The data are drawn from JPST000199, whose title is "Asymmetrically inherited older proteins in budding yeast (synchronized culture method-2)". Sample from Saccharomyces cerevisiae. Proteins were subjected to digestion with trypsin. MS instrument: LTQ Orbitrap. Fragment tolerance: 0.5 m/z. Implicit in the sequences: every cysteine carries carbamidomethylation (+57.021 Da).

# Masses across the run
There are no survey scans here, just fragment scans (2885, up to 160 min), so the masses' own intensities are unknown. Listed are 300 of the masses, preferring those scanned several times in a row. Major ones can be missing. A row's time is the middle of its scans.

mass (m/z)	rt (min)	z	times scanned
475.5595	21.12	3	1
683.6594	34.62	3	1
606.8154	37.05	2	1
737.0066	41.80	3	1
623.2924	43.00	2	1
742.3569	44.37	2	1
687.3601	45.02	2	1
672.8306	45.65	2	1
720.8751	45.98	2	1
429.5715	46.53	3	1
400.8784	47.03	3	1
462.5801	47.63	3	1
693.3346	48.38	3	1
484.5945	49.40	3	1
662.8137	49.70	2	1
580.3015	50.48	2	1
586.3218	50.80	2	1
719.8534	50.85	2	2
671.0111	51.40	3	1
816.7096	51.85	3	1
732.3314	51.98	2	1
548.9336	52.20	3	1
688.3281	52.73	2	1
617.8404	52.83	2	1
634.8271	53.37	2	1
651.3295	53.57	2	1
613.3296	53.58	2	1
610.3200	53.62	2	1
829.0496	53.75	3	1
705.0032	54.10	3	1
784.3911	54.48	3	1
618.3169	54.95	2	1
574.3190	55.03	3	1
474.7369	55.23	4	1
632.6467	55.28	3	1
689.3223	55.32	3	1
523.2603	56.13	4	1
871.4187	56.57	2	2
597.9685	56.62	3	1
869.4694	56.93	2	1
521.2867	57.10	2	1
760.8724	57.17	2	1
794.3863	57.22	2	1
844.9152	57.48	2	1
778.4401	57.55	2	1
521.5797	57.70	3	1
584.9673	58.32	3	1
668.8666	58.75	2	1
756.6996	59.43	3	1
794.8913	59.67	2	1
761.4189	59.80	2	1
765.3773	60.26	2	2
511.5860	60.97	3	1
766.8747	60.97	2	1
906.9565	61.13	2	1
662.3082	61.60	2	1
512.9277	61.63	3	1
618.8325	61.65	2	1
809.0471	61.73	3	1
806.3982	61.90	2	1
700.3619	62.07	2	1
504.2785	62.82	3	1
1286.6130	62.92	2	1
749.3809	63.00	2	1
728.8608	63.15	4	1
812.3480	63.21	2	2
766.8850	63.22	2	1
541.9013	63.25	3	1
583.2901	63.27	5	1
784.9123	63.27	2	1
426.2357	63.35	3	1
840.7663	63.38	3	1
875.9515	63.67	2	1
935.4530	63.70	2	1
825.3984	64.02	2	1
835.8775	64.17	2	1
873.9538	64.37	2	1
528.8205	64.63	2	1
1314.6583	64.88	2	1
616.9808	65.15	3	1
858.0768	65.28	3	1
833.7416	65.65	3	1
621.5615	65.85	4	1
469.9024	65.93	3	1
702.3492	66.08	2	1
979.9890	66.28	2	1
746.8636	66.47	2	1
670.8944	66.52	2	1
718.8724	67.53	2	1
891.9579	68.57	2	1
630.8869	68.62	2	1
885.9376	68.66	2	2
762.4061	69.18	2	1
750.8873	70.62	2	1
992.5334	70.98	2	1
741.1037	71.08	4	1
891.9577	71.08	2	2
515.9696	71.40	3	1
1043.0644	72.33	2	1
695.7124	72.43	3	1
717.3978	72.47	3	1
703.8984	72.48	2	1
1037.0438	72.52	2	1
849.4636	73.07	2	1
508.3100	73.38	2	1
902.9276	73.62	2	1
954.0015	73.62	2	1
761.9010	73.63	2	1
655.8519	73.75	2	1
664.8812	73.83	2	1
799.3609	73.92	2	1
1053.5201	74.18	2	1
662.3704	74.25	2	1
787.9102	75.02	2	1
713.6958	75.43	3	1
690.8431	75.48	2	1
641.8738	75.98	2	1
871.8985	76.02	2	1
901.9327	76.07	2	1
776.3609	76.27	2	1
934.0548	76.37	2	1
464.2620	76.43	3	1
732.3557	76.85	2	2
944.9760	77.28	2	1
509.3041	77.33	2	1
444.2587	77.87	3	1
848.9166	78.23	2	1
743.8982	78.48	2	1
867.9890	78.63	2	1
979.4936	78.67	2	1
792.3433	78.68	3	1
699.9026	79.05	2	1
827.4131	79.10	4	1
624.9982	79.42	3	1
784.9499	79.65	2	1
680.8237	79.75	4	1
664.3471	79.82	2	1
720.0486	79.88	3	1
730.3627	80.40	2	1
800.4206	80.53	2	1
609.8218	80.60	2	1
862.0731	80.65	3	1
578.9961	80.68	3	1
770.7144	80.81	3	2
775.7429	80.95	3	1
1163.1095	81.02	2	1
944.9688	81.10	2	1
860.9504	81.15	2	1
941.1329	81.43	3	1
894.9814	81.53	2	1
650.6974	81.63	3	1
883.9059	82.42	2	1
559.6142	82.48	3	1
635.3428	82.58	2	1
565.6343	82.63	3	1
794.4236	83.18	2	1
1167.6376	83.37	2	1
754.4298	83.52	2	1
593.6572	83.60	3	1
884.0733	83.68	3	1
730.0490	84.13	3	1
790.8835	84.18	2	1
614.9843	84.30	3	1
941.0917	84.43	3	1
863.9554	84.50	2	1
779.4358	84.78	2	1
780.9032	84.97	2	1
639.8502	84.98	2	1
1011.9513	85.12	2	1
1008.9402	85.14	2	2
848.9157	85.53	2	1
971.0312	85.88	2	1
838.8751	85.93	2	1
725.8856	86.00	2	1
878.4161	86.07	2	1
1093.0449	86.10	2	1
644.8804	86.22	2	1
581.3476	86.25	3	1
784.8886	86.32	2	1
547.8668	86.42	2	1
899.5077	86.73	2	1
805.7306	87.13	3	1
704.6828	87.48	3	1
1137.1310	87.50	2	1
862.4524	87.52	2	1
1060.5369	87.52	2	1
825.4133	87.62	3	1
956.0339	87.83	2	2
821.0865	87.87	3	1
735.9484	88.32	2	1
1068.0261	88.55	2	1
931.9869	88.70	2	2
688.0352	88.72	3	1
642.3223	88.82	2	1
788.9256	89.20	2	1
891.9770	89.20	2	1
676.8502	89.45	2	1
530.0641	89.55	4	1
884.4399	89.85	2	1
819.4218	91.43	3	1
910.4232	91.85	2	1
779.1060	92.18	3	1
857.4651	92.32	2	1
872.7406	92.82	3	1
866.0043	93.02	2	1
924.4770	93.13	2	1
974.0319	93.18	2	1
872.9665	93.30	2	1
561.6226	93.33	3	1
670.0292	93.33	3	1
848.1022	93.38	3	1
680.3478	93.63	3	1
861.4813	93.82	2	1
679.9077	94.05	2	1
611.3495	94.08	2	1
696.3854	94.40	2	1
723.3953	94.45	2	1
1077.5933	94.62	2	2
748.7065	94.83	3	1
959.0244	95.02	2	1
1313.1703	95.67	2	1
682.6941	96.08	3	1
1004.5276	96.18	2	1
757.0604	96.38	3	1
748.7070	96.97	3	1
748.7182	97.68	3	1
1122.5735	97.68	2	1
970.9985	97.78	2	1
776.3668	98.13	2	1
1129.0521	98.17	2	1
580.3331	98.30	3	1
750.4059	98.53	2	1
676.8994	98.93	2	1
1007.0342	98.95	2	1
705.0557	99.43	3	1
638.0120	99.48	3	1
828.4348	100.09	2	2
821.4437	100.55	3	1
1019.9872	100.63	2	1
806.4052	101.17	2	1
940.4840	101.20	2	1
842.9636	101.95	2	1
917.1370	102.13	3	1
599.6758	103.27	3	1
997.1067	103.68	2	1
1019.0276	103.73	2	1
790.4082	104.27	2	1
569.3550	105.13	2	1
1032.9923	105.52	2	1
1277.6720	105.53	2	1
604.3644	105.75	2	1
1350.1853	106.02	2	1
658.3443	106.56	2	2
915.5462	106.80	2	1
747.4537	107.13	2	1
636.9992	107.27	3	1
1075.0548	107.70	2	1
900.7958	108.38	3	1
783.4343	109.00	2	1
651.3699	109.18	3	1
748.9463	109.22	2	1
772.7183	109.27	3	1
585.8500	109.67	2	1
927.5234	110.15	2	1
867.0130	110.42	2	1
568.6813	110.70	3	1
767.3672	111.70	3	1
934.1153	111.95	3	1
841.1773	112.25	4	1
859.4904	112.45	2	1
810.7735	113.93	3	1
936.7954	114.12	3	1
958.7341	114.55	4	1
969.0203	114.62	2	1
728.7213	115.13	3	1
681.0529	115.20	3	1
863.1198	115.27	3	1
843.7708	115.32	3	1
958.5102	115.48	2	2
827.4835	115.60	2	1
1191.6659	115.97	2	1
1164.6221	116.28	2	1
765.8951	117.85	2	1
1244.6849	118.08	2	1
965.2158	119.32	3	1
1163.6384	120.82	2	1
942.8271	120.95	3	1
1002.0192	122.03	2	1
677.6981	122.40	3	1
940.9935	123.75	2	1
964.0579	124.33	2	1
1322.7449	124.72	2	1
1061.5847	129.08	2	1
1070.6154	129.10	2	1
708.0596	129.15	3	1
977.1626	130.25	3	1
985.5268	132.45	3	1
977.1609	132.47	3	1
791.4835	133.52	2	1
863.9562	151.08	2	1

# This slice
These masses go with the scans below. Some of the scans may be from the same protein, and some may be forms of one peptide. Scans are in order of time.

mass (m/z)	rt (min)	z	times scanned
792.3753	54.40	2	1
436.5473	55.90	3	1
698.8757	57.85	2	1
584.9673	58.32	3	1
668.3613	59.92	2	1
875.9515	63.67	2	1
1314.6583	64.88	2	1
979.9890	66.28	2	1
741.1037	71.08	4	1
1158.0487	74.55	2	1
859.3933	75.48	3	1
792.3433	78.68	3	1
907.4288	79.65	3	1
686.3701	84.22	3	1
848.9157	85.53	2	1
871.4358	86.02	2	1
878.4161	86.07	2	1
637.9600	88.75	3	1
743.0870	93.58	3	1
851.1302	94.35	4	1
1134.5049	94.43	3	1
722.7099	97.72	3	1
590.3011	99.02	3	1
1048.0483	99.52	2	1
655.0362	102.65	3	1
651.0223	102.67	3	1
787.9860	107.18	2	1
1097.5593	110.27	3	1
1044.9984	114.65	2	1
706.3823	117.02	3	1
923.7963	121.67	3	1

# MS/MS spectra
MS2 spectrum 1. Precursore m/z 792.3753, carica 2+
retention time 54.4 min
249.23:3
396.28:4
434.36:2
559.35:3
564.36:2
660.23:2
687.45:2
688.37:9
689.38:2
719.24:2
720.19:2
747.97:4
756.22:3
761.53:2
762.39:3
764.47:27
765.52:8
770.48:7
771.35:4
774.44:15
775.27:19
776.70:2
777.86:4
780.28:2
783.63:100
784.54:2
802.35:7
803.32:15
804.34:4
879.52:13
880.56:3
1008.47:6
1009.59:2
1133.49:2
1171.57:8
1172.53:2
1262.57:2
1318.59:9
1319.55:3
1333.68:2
Putative peptide: QHFYEDPNLEASK[Label:13C(6)]
Probability: 0.90
Source protein: Midasin (MDN1, Q12019)
Fragment annotation: 249.23 b2-NH3, 396.28 b3-NH3, 559.35 b4-NH3, 688.37 b5-NH3, 689.38 b5-NH3 M+1, 764.47 y7, 765.52 y7 M+1, 783.63 prec-H2O++, 802.35 b6-H2O, 803.32 b6-NH3, 804.34 b6-NH3 M+1, 879.52 y8, 880.56 y8 M+1, 1008.47 y9, 1009.59 y9 M+1, 1171.57 y10, 1172.53 y10 M+1, 1318.59 y11, 1319.55 y11 M+1

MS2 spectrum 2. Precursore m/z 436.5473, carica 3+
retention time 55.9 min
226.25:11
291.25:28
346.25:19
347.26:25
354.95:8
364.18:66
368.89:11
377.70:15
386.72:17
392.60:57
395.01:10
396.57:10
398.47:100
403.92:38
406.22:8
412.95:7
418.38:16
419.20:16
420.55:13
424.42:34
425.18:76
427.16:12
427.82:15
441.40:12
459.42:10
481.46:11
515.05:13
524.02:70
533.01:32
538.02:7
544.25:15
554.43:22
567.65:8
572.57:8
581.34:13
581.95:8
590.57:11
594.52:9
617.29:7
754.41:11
Putative peptide: DKEEDHIFFK
Probability: 0.99
Source protein: Nucleoporin NUP84 (NUP84, P52891)
Fragment annotation: 346.25 y5++, 368.89 b6-H2O++, 377.70 b6++, 398.47 y9+++, 403.92 y6++, 425.18 b7-H2O++, 441.40 y3, 533.01 y8++, 554.43 y4, 581.34 b9++, 617.29 b5, 754.41 b6

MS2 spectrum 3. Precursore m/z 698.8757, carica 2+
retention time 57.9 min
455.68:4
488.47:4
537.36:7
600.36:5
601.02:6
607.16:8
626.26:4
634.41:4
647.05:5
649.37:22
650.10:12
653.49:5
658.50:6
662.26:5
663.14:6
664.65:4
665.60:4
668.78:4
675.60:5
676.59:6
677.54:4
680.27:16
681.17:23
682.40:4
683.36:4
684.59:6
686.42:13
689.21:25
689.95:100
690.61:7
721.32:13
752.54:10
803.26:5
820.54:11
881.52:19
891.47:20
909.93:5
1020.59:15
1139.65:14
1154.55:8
Putative peptide: no confident match

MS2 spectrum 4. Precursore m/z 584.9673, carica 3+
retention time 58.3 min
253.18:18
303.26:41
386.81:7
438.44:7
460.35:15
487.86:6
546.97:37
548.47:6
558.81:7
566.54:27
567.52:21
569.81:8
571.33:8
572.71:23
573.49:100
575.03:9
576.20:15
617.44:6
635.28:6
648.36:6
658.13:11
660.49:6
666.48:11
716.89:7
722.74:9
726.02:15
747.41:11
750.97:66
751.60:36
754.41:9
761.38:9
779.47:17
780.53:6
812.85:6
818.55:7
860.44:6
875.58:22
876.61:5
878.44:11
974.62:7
Putative peptide: DHGEGGIIVGASLEDKR
Probability: 0.99
Source protein: Orotate phosphoribosyltransferase 2 (URA10, P30402)
Fragment annotation: 253.18 b2, 303.26 y2, 438.44 y8++, 487.86 y9++, 546.97 y16+++, 648.36 b7-H2O, 658.13 y13++, 660.49 y5, 666.48 b7, 716.89 b15-H2O++, 722.74 y14++, 726.02 b15++, 747.41 y6, 750.97 y15++, 761.38 b8-H2O, 779.47 b8, 780.53 b8 M+1, 818.55 y7, 860.44 b9-H2O, 875.58 y8, 876.61 y8 M+1, 878.44 b9, 974.62 y9

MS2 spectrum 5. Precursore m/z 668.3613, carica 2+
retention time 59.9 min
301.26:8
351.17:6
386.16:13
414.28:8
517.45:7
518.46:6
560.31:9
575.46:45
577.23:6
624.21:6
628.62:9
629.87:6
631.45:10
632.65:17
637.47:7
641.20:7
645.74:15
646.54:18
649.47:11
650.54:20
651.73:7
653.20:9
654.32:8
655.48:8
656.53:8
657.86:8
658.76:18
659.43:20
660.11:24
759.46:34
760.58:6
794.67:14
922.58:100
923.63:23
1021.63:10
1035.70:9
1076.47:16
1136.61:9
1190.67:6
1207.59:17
Putative peptide: no reliable match

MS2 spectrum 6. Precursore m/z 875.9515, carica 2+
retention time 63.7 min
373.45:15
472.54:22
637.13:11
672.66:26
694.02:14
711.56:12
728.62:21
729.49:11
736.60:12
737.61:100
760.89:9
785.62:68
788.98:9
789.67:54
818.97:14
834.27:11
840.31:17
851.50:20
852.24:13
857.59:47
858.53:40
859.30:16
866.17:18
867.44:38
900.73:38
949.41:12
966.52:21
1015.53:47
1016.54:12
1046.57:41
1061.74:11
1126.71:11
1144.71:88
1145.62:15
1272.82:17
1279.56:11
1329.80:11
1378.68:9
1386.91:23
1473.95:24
Putative peptide: NYSGGKEDDITVVVVR
Probability: 0.99
Source protein: Protein phosphatase 2C homolog 7, mitochondrial (PTC7, P38797)
Fragment annotation: 373.45 y3, 472.54 y4, 637.13 y11++, 672.66 y6, 694.02 y13++, 728.62 y14-H2O++, 736.60 b7, 737.61 y14++, 785.62 y7, 851.50 b8, 867.44 prec-H2O++, 900.73 y8, 949.41 b9-NH3, 966.52 b9, 1015.53 y9, 1016.54 y9 M+1, 1126.71 y10-H2O, 1144.71 y10, 1145.62 y10 M+1, 1272.82 y11, 1329.80 y12, 1378.68 b13, 1386.91 y13, 1473.95 y14

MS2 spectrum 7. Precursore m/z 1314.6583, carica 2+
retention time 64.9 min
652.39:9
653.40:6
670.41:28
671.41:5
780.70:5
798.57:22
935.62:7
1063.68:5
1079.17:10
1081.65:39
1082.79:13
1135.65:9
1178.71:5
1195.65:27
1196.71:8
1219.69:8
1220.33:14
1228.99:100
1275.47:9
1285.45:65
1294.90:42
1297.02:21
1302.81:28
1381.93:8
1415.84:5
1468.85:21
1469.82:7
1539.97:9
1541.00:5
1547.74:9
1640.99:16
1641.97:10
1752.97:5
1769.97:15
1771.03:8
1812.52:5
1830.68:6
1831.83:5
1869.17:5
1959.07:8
Putative peptide: GDGEISSNVETASSVNPSVKPQNAIK
Probability: 0.99
Source protein: ADP-ribosylation factor guanine nucleotide-exchange factor SEC7 (SEC7, P11075)
Fragment annotation: 652.39 y6-H2O, 670.41 y6, 671.41 y6 M+1, 798.57 y7, 1063.68 y10-H2O, 1079.17 y21++, 1081.65 y10, 1082.79 y10 M+1, 1135.65 y22++, 1178.71 y11-NH3, 1195.65 y11, 1196.71 y11 M+1, 1228.99 y24++, 1294.90 y12, 1381.93 y13, 1415.84 b15-H2O, 1468.85 y14, 1469.82 y14 M+1, 1539.97 y15, 1541.00 y15 M+1, 1547.74 b16, 1640.99 y16, 1641.97 y16 M+1, 1752.97 y17-NH3, 1769.97 y17, 1771.03 y17 M+1, 1869.17 y18, 1959.07 b20

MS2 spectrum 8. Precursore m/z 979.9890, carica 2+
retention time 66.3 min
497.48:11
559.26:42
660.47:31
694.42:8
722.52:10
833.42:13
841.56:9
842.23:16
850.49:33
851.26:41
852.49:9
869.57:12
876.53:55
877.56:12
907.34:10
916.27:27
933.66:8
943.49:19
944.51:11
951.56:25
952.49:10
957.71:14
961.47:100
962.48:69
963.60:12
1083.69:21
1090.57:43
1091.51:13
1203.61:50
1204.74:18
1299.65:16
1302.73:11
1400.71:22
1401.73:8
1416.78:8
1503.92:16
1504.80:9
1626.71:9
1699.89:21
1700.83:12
Putative peptide: KMPVSNVIDVSETPEGEK
Probability: 0.99
Source protein: Replication factor C subunit 1 (RFC1, P38630)
Fragment annotation: 559.26 y5, 660.47 y6, 841.56 a8, 850.49 y16++, 869.57 b8, 876.53 y8, 877.56 y8 M+1, 916.27 y17++, 1083.69 b10, 1090.57 y10, 1091.51 y10 M+1, 1203.61 y11, 1204.74 y11 M+1, 1299.65 b12, 1302.73 y12, 1400.71 b13, 1401.73 b13 M+1, 1416.78 y13, 1503.92 y14, 1504.80 y14 M+1, 1626.71 b15, 1699.89 y16, 1700.83 y16 M+1

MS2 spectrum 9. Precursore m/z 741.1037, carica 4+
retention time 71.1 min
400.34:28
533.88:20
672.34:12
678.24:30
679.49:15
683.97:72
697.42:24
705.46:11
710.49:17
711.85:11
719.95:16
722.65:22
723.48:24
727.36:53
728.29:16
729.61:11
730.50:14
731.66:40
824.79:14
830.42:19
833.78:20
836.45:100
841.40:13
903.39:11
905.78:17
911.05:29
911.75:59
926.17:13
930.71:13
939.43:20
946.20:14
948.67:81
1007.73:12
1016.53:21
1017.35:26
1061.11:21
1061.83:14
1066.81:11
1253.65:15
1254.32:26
Putative peptide: TEPKPEFTPETEHNEEPQMELLAHK
Probability: 0.90
Source protein: Myosin tail region-interacting protein MTI1 (BBC1, P47068)
Fragment annotation: 533.88 y9++, 678.24 y17+++, 710.49 y6, 719.95 y12++, 836.45 y21+++, 841.40 y7, 903.39 y15++, 939.43 b16-H2O++ or b24+++, 948.67 b16++, 1016.53 y17++, 1061.11 b18++, 1066.81 y9 or y18++, 1253.65 y21++

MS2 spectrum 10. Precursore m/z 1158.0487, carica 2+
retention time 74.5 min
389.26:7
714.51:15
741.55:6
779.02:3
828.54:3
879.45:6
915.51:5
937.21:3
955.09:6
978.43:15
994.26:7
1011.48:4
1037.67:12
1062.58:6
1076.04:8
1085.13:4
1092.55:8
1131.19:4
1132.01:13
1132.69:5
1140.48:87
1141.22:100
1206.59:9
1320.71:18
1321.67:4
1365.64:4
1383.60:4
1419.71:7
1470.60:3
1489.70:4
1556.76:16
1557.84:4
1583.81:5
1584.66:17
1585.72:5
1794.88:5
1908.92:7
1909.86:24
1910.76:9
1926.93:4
Putative peptide: QISNSNDHVNGSFSNPLDIEK
Probability: 0.99
Source protein: Phosphoribosylaminoimidazole carboxylase (ADE2, P21264)
Fragment annotation: 389.26 y3, 714.51 y6, 779.02 y14++, 828.54 y7, 879.45 b8-NH3, 915.51 y8, 937.21 y17++, 978.43 b9-NH3, 994.26 y18++, 1037.67 y19++, 1062.58 y9, 1076.04 b20-H2O++, 1092.55 b10-NH3, 1132.69 y10-NH3, 1206.59 y11, 1320.71 y12, 1321.67 y12 M+1, 1383.60 b13-NH3, 1419.71 y13, 1470.60 b14-NH3, 1556.76 y14, 1557.84 y14 M+1, 1583.81 b15-H2O, 1584.66 b15-NH3, 1585.72 b15-NH3 M+1, 1794.88 b17-NH3, 1908.92 b18-H2O, 1909.86 b18-NH3, 1910.76 b18-NH3 M+1, 1926.93 b18

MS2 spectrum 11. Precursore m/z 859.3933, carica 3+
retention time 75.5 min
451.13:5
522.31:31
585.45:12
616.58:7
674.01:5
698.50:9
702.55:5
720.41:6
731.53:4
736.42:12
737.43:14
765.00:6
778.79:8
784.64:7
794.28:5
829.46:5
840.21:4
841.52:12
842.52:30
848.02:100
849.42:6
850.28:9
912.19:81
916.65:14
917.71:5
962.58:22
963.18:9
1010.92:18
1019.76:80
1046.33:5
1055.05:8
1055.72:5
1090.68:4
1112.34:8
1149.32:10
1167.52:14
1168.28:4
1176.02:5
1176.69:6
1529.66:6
Putative peptide: QPQNANTPTYDDSDISMISHVSR
Probability: 0.99
Source protein: Histone deacetylase HOS3 (HOS3, Q02959)
Fragment annotation: 522.31 b5-NH3, 585.45 y5, 616.58 y11++, 698.50 y6, 731.53 y13++, 736.42 b7-H2O, 737.43 b7-NH3, 778.79 y21-H2O+++ or y21-NH3+++, 784.64 y21+++, 829.46 y7, 912.19 y16++, 916.65 y8, 917.71 y8 M+1, 962.58 y17++, 1010.92 y18-H2O++ or y18-NH3++, 1019.76 y18++, 1055.05 y19++, 1112.34 y20++, 1149.32 b21-H2O++, 1167.52 y21-H2O++ or y21-NH3++, 1176.02 y21++, 1529.66 b14-H2O

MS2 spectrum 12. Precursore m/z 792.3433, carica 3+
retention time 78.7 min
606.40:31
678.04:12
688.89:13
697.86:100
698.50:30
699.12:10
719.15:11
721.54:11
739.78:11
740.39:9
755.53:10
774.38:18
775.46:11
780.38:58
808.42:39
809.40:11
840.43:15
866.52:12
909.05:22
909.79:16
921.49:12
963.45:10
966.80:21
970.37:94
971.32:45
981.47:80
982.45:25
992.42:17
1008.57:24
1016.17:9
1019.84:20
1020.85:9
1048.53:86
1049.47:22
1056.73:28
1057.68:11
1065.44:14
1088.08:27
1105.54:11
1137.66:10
Putative peptide: TGWVDHGIDPCESISDHMYR
Probability: 0.99
Source protein: 5'-deoxynucleotidase YGK1 (YGK1, P53144)
Fragment annotation: 606.40 y4, 678.04 y17+++, 697.86 y11++, 721.54 y5, 755.53 y12++, 808.42 y6, 809.40 y6 M+1, 840.43 y14++, 866.52 b8, 909.05 y15++, 921.49 y7, 966.80 y16++, 981.47 b9, 982.45 b9 M+1, 1008.57 y8, 1016.17 y17++, 1019.84 b18++, 1137.66 y9 or y19++

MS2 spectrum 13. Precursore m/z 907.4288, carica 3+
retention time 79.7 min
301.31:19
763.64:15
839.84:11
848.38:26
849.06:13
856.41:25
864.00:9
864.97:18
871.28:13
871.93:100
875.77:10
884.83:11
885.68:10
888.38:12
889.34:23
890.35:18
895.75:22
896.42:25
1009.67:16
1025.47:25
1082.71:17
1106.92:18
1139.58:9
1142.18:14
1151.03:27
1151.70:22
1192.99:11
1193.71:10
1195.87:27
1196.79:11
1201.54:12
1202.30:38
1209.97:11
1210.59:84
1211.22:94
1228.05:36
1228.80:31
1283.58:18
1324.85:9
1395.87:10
Putative peptide: HQNEGQSEDNK[Label:13C(6)]EEWGEFLHLPGK[Label:13C(6)]
Probability: 0.85
Source protein: Vacuolar protein sorting-associated protein 1 (VPS1, P21576)
Fragment annotation: 848.38 y14++, 1025.47 b9, 1082.71 b18++, 1106.92 y19++, 1139.58 b10, 1142.18 b19-H2O++, 1151.03 b19++, 1228.05 y21++

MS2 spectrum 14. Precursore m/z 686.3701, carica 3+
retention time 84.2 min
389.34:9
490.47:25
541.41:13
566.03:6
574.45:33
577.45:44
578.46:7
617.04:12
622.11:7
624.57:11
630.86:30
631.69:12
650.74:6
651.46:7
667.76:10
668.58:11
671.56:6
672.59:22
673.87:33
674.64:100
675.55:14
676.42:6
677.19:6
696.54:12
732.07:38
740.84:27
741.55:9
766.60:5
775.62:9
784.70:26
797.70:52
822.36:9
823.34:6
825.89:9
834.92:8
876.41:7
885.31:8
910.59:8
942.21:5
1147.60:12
Putative peptide: unassigned

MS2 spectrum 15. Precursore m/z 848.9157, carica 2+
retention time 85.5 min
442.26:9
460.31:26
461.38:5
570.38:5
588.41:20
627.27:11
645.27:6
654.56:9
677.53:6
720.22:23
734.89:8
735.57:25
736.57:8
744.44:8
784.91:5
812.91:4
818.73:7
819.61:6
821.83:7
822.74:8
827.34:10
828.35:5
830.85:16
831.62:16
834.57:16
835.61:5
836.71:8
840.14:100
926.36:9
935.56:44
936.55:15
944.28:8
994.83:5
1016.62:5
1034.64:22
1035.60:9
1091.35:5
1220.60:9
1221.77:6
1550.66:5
Putative peptide: EEMSWVTVFKPSEK
Probability: 0.99
Source protein: Phosphopantothenoylcysteine decarboxylase subunit SIS2 (SIS2, P36024)
Fragment annotation: 442.26 y4-H2O, 460.31 y4, 461.38 y4 M+1, 570.38 y5-H2O, 588.41 y5, 645.27 b5-H2O, 654.56 y11++, 720.22 y12++, 735.57 y6, 736.57 y6 M+1, 744.44 b6-H2O, 834.57 y7, 835.61 y7 M+1, 840.14 prec-H2O++, 935.56 y8, 936.55 y8 M+1, 1016.62 y9-H2O, 1034.64 y9, 1035.60 y9 M+1, 1220.60 b10-NH3 or y10, 1550.66 b13

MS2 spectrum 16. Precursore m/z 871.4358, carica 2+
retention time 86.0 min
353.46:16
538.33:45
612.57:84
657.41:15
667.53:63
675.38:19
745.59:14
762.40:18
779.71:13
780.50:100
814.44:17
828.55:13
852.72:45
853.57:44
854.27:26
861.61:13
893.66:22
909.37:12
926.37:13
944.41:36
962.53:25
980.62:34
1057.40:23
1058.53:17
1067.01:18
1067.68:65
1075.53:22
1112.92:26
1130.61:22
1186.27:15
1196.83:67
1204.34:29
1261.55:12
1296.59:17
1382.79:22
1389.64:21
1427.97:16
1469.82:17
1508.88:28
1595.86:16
Putative peptide: SNASWESSIIEGQLSK[Label:13C(6)]
Probability: 0.99
Source protein: Conserved oligomeric Golgi complex subunit 4 (COG4, Q06096)
Fragment annotation: 353.46 y3, 538.33 y5, 657.41 b6-H2O, 667.53 y6, 675.38 b6, 762.40 b7, 780.50 y7, 893.66 y8, 944.41 b9-H2O, 962.53 b9, 980.62 y9, 1067.68 y10, 1075.53 b10, 1196.83 y11, 1261.55 b12, 1382.79 y12, 1389.64 b13, 1469.82 y13

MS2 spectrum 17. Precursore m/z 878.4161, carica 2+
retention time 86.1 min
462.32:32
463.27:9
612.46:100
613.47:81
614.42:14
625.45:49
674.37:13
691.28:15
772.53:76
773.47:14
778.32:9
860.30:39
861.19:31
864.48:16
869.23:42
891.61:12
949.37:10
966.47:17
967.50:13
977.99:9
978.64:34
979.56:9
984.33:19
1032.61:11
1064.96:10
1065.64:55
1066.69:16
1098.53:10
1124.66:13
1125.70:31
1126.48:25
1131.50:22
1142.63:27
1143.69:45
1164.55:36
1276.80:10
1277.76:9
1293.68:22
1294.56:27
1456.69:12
Putative peptide: NANYEVSSLFYGTER[Label:13C(6)]
Probability: 0.99
Source protein: Protein PAM1 (PAM1, P37304)
Fragment annotation: 674.37 b6-NH3, 691.28 b6, 778.32 b7 or y6, 869.23 prec-H2O++, 891.61 y7, 978.64 y8, 979.56 y8 M+1, 1065.64 y9, 1066.69 y9 M+1, 1125.70 b10, 1164.55 y10, 1276.80 y11-NH3, 1277.76 y11-NH3 M+1, 1293.68 y11, 1456.69 y12

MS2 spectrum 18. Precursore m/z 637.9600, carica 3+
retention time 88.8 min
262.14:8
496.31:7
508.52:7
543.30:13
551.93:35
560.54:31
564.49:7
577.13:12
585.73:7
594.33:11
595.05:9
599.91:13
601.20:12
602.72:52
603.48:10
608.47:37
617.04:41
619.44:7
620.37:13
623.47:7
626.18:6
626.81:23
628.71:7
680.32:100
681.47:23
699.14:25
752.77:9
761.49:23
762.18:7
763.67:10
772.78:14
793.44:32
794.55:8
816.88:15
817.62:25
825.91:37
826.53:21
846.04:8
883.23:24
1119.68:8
Putative peptide: FNEYHWNQIGDVFDK
Probability: 0.99
Source protein: ADP-ribosylation factor guanine nucleotide-exchange factor SEC7 (SEC7, P11075)
Fragment annotation: 262.14 y2 or b2, 496.31 b7++, 508.52 y4, 560.54 b8++, 617.04 b9++, 623.47 y5, 680.32 y6, 681.47 y6 M+1, 761.49 y12++, 793.44 y7, 794.55 y7 M+1, 816.88 b13-H2O++ or y13-H2O++, 825.91 y13++ or b13++, 883.23 y14++ or b14++, 1119.68 b8

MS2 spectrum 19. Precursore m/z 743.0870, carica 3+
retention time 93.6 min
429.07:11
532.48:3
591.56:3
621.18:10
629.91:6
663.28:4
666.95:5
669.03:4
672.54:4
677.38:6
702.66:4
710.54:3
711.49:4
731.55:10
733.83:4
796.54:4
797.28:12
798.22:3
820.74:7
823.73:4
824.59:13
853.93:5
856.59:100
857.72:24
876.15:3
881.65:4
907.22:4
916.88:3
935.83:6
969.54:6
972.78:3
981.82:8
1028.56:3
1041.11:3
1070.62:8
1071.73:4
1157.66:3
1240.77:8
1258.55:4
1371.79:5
Putative peptide: AIQTISELLTTSLTAADIRIP
Probability: 0.65
Source protein: Intracellular protein transport protein USO1 (USO1, P25386), if the peptide is right
Fragment annotation: 429.07 y8++ or b8++, 1070.62 b10, 1071.73 b10 M+1, 1157.66 y11

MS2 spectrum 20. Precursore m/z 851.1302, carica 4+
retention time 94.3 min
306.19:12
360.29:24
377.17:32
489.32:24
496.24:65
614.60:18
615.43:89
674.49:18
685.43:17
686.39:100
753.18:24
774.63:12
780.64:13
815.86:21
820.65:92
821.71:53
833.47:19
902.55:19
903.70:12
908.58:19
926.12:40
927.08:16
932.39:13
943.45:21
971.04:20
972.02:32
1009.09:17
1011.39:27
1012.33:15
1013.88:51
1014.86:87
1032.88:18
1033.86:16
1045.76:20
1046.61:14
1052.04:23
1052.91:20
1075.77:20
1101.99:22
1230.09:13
Putative peptide: SVVSCDIECHFHNDTGCAIANAYTALEGGAR[Label:13C(6)]
Probability: 0.80
Source protein: Homocitrate synthase, cytosolic isozyme (LYS20, P48570) (or a close relative), if the peptide is right
Fragment annotation: 780.64 y8, 820.65 b22+++, 932.39 b25+++, 943.45 y9, 1014.86 y10, 1045.76 b18++, 1101.99 b19++, 1230.09 b22++

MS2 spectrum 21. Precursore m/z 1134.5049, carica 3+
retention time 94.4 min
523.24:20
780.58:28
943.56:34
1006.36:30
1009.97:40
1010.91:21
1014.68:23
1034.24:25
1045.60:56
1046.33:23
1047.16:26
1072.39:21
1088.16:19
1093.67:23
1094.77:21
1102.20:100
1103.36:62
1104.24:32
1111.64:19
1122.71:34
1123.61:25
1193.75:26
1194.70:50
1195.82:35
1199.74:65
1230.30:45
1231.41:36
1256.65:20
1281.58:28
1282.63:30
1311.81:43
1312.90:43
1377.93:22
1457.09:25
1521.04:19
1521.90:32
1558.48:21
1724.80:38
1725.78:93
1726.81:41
Putative peptide: SVVSCDIECHFHNDTGCAIANAYTALEGGAR[Label:13C(6)]
Probability: 0.90
Source protein: Homocitrate synthase, cytosolic isozyme (LYS20, P48570) (or a close relative)
Fragment annotation: 780.58 y8, 943.56 y9, 1009.97 b17++, 1014.68 y10, 1045.60 b18++, 1102.20 b19++, 1111.64 y11-NH3, 1194.70 b21++, 1199.74 y12, 1230.30 b22++, 1256.65 y23++, 1311.81 b23++, 1312.90 y13, 1377.93 y25++

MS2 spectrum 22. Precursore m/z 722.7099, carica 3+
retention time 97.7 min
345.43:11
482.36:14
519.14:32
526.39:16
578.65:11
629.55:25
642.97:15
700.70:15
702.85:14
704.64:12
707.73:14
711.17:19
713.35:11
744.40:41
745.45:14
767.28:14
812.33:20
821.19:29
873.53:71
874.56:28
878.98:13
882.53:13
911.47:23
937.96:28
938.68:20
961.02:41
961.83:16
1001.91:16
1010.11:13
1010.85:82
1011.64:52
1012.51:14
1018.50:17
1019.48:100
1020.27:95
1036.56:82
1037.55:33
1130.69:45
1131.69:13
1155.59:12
Putative peptide: no peptide assigned

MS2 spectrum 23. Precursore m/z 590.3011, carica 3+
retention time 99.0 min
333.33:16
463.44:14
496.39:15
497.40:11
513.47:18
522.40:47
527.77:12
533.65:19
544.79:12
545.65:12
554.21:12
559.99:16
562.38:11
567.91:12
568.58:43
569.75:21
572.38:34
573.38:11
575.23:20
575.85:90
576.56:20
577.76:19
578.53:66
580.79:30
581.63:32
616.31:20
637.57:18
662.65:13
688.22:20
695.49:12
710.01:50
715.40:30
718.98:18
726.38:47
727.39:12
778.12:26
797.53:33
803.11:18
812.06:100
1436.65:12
Putative peptide: QFAVVAVEQAETYWK
Probability: 0.99
Source protein: Protein PBDC1 homolog (YPL225W, Q08971)
Fragment annotation: 333.33 y2, 463.44 y7++, 496.39 y3, 513.47 b10-H2O++, 522.40 b10++, 527.77 y8++, 616.31 b6, 637.57 b12++, 662.65 y11++, 710.01 b13-H2O++, 715.40 b7, 718.98 b13++, 726.38 y5, 727.39 y5 M+1, 797.53 y6, 803.11 b14-H2O++, 812.06 b14++, 1436.65 b13

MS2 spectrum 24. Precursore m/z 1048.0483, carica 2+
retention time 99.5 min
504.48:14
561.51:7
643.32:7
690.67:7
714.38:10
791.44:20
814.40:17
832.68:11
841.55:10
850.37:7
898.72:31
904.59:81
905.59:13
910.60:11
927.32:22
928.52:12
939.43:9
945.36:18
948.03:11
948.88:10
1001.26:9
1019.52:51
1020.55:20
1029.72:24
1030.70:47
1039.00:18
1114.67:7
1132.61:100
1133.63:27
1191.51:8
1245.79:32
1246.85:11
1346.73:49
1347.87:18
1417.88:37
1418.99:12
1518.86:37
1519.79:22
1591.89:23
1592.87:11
Putative peptide: SLVNYTATILDLTEEEKR
Probability: 0.99
Source protein: Uncharacterized protein YMR196W (YMR196W, Q04336)
Fragment annotation: 561.51 y4, 791.44 y6, 841.55 y14++, 850.37 b8, 898.72 y15++, 904.59 y7, 905.59 y7 M+1, 948.03 y16++, 1019.52 y8, 1020.55 y8 M+1, 1039.00 prec-H2O++, 1114.67 y9-H2O, 1132.61 y9, 1133.63 y9 M+1, 1191.51 b11, 1245.79 y10, 1246.85 y10 M+1, 1346.73 y11, 1347.87 y11 M+1, 1417.88 y12, 1418.99 y12 M+1, 1518.86 y13, 1519.79 y13 M+1

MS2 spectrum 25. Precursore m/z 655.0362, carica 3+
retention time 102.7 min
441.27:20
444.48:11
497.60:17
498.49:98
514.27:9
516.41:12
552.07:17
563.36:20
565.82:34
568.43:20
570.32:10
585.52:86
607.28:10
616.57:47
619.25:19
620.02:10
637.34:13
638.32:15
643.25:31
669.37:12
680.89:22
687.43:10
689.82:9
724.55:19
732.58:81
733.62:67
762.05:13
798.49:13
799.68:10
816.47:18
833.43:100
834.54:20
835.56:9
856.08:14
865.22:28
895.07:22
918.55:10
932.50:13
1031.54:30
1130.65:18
Putative peptide: LDISK[Label:13C(6)]PEEIVTFSGFLR[Label:13C(6)]
Probability: 0.99
Source protein: NADPH-dependent 1-acyldihydroxyacetone phosphate reductase (AYR1, P40471)
Fragment annotation: 441.27 y3, 498.49 y4, 516.41 b9++, 563.36 b5, 565.82 b10++, 585.52 y5, 616.57 b11++, 680.89 b12-H2O++, 689.82 b12++, 724.55 b13-H2O++, 732.58 y6, 762.05 b14++, 816.47 y7-NH3, 833.43 y7, 834.54 y7 M+1, 918.55 b8, 932.50 y8, 1031.54 b9, 1130.65 b10

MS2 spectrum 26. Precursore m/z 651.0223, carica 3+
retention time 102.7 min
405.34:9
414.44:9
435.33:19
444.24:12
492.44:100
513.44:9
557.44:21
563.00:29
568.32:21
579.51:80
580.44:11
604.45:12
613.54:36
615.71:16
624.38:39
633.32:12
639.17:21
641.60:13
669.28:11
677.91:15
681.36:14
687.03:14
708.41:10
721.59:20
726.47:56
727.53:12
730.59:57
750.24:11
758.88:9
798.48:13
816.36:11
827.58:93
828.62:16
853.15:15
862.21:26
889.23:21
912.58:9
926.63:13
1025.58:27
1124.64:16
Putative peptide: LDISKPEEIVTFSGFLR
Probability: 0.99
Source protein: NADPH-dependent 1-acyldihydroxyacetone phosphate reductase (AYR1, P40471)
Fragment annotation: 414.44 y7++, 435.33 y3, 492.44 y4, 513.44 b9++, 557.44 b5, 563.00 b10++, 579.51 y5, 580.44 y5 M+1, 604.45 b11-H2O++, 613.54 b11++, 687.03 b12++, 721.59 b13-H2O++, 726.47 y6, 727.53 y6 M+1, 730.59 b13++, 750.24 b14-H2O++, 758.88 b14++, 827.58 y7, 828.62 y7 M+1, 862.21 y15++, 889.23 b16++, 912.58 b8, 926.63 y8, 1025.58 b9, 1124.64 b10

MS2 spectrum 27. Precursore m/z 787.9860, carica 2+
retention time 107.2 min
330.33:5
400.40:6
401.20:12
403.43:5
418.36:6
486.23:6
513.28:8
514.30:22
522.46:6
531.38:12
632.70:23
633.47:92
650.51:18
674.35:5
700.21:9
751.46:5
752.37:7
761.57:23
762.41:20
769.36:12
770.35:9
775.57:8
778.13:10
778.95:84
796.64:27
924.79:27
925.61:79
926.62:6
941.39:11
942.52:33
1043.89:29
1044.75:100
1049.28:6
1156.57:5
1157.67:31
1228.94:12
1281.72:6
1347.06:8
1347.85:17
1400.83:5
Putative peptide: not identified

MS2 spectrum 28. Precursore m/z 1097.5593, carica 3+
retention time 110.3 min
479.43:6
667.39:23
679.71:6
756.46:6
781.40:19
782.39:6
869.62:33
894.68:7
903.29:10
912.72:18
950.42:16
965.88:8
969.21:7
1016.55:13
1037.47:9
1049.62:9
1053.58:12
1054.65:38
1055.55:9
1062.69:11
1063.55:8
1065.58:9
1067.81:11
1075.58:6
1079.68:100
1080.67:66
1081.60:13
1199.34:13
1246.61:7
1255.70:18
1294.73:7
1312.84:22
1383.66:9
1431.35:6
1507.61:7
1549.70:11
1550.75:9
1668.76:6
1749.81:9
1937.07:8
Putative peptide: LPATEMSPLIQLSVGSQAISTGSGALNPEYMK
Probability: 0.90
Source protein: Exportin-1 (CRM1, P30822)
Fragment annotation: 667.39 y5, 781.40 y6, 782.39 y6 M+1, 894.68 y7, 912.72 b18++, 969.21 b19++, 1053.58 b10, 1199.34 b25++, 1246.61 b26-H2O++, 1255.70 b26++, 1294.73 b12, 1312.84 b27++, 1507.61 b30++, 1937.07 b19

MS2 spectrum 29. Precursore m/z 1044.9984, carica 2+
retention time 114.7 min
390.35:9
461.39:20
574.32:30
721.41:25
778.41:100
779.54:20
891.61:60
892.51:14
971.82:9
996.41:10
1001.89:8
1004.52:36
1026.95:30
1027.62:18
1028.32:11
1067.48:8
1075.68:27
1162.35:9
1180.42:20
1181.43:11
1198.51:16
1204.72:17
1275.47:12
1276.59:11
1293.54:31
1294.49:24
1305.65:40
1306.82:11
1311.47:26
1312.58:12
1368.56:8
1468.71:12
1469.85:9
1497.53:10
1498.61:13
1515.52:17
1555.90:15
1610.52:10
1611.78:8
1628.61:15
Putative peptide: GSSGMNSYTEALLGFIANEK
Probability: 0.99
Source protein: Exocyst complex component EXO70 (EXO70, P19658)
Fragment annotation: 390.35 y3, 461.39 y4, 574.32 y5, 721.41 y6, 778.41 y7, 779.54 y7 M+1, 891.61 y8, 892.51 y8 M+1, 996.41 b10-H2O, 1004.52 y9, 1067.48 b11-H2O, 1075.68 y10, 1180.42 b12-H2O, 1181.43 b12-H2O M+1, 1198.51 b12, 1204.72 y11, 1293.54 b13-H2O, 1294.49 b13-H2O M+1, 1305.65 y12, 1306.82 y12 M+1, 1311.47 b13, 1312.58 b13 M+1, 1368.56 b14, 1468.71 y13, 1469.85 y13 M+1, 1497.53 b15-H2O, 1498.61 b15-NH3, 1515.52 b15, 1555.90 y14, 1611.78 b16-NH3, 1628.61 b16

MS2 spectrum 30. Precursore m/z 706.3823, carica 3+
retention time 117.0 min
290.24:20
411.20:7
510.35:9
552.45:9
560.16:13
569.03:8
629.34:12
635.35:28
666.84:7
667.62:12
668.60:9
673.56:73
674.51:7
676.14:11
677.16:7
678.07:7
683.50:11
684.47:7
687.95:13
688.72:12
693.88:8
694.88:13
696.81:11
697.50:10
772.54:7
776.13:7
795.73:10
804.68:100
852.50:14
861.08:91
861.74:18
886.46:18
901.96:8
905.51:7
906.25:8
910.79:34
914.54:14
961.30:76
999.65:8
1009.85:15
Putative peptide: VPTVIGEAITHINTLFDDR[Label:13C(6)]
Probability: 0.99
Source protein: Trehalose synthase complex regulatory subunit TPS3 (TPS3, P38426)
Fragment annotation: 411.20 y3, 510.35 b5, 569.03 y9++, 666.84 y11-H2O++, 673.56 b13++ or y18+++, 676.14 y11++, 772.54 y6, 776.13 y13++, 804.68 y14++, 861.08 y15++, 886.46 y7, 910.79 y16++, 961.30 y17++, 999.65 y8, 1009.85 y18++

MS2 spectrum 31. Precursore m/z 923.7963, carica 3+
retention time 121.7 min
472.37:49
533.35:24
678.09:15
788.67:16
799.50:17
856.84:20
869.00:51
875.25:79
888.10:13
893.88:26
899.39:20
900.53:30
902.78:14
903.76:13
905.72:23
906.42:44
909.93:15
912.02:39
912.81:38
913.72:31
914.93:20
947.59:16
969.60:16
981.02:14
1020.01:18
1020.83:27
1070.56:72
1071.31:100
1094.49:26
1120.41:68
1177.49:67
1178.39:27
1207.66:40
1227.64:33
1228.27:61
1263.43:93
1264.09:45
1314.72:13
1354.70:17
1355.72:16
Putative peptide: FPATNVTTILDEIFSGCDSTKPSLR
Probability: 0.99
Source protein: Proteasome component ECM29 (ECM29, P38737)
Fragment annotation: 472.37 y4, 533.35 y14+++, 678.09 y12++, 788.67 y7, 856.84 y15++, 875.25 y24+++, 969.60 y17++, 1020.01 y18++, 1070.56 y19++, 1120.41 y20++ or y10, 1177.49 y21++, 1207.66 y11, 1227.64 y22++, 1263.43 y23++, 1354.70 y12, 1355.72 y12 M+1

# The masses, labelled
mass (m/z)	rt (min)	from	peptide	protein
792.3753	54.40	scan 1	QHFYEDPNLEASK[Label:13C(6)]	MDN1
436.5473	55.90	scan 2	DKEEDHIFFK	NUP84
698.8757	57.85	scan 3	unlabelled	-
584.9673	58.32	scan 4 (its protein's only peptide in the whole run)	DHGEGGIIVGASLEDKR	URA10 (rests on one peptide)
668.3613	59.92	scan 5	unlabelled	-
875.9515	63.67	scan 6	NYSGGKEDDITVVVVR	PTC7
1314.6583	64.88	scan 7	GDGEISSNVETASSVNPSVKPQNAIK	SEC7
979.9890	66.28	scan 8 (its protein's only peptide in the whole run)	KMPVSNVIDVSETPEGEK	RFC1 (rests on one peptide)
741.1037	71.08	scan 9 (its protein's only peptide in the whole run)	TEPKPEFTPETEHNEEPQMELLAHK	BBC1 (rests on one peptide)
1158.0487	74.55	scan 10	QISNSNDHVNGSFSNPLDIEK	ADE2
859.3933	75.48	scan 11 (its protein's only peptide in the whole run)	QPQNANTPTYDDSDISMISHVSR	HOS3 (rests on one peptide)
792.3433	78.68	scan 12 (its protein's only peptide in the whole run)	TGWVDHGIDPCESISDHMYR	YGK1 (rests on one peptide)
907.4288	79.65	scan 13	HQNEGQSEDNK[Label:13C(6)]EEWGEFLHLPGK[Label:13C(6)]	VPS1
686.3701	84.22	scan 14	unlabelled	-
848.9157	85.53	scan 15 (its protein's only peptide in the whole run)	EEMSWVTVFKPSEK	SIS2 (rests on one peptide)
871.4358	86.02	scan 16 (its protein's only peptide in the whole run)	SNASWESSIIEGQLSK[Label:13C(6)]	COG4 (rests on one peptide)
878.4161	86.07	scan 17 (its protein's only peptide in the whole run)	NANYEVSSLFYGTER[Label:13C(6)]	PAM1 (rests on one peptide)
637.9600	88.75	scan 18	FNEYHWNQIGDVFDK	SEC7
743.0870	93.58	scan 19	AIQTISELLTTSLTAADIRIP (uncertain)	USO1, if the peptide is right
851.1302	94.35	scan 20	SVVSCDIECHFHNDTGCAIANAYTALEGGAR[Label:13C(6)] (uncertain)	LYS20 (or a close relative), if the peptide is right
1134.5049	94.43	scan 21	SVVSCDIECHFHNDTGCAIANAYTALEGGAR[Label:13C(6)]	LYS20 (or a close relative)
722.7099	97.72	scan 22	unlabelled	-
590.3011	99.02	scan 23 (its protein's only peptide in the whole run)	QFAVVAVEQAETYWK	YPL225W (rests on one peptide)
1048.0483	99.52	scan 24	SLVNYTATILDLTEEEKR	YMR196W
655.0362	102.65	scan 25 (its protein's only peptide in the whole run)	LDISK[Label:13C(6)]PEEIVTFSGFLR[Label:13C(6)]	AYR1 (rests on one peptide)
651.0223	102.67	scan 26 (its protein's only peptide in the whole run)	LDISKPEEIVTFSGFLR	AYR1 (rests on one peptide)
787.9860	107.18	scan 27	unlabelled	-
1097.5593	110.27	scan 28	LPATEMSPLIQLSVGSQAISTGSGALNPEYMK	CRM1
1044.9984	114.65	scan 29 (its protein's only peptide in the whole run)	GSSGMNSYTEALLGFIANEK	EXO70 (rests on one peptide)
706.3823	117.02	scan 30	VPTVIGEAITHINTLFDDR[Label:13C(6)]	TPS3
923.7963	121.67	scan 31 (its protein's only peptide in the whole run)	FPATNVTTILDEIFSGCDSTKPSLR	ECM29 (rests on one peptide)

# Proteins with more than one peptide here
- Scans 7 and 18: 2 peptides of ADP-ribosylation factor guanine nucleotide-exchange factor SEC7 (SEC7, P11075). These scans cover residues 13-38 and 1675-1689 of its 2009 residues.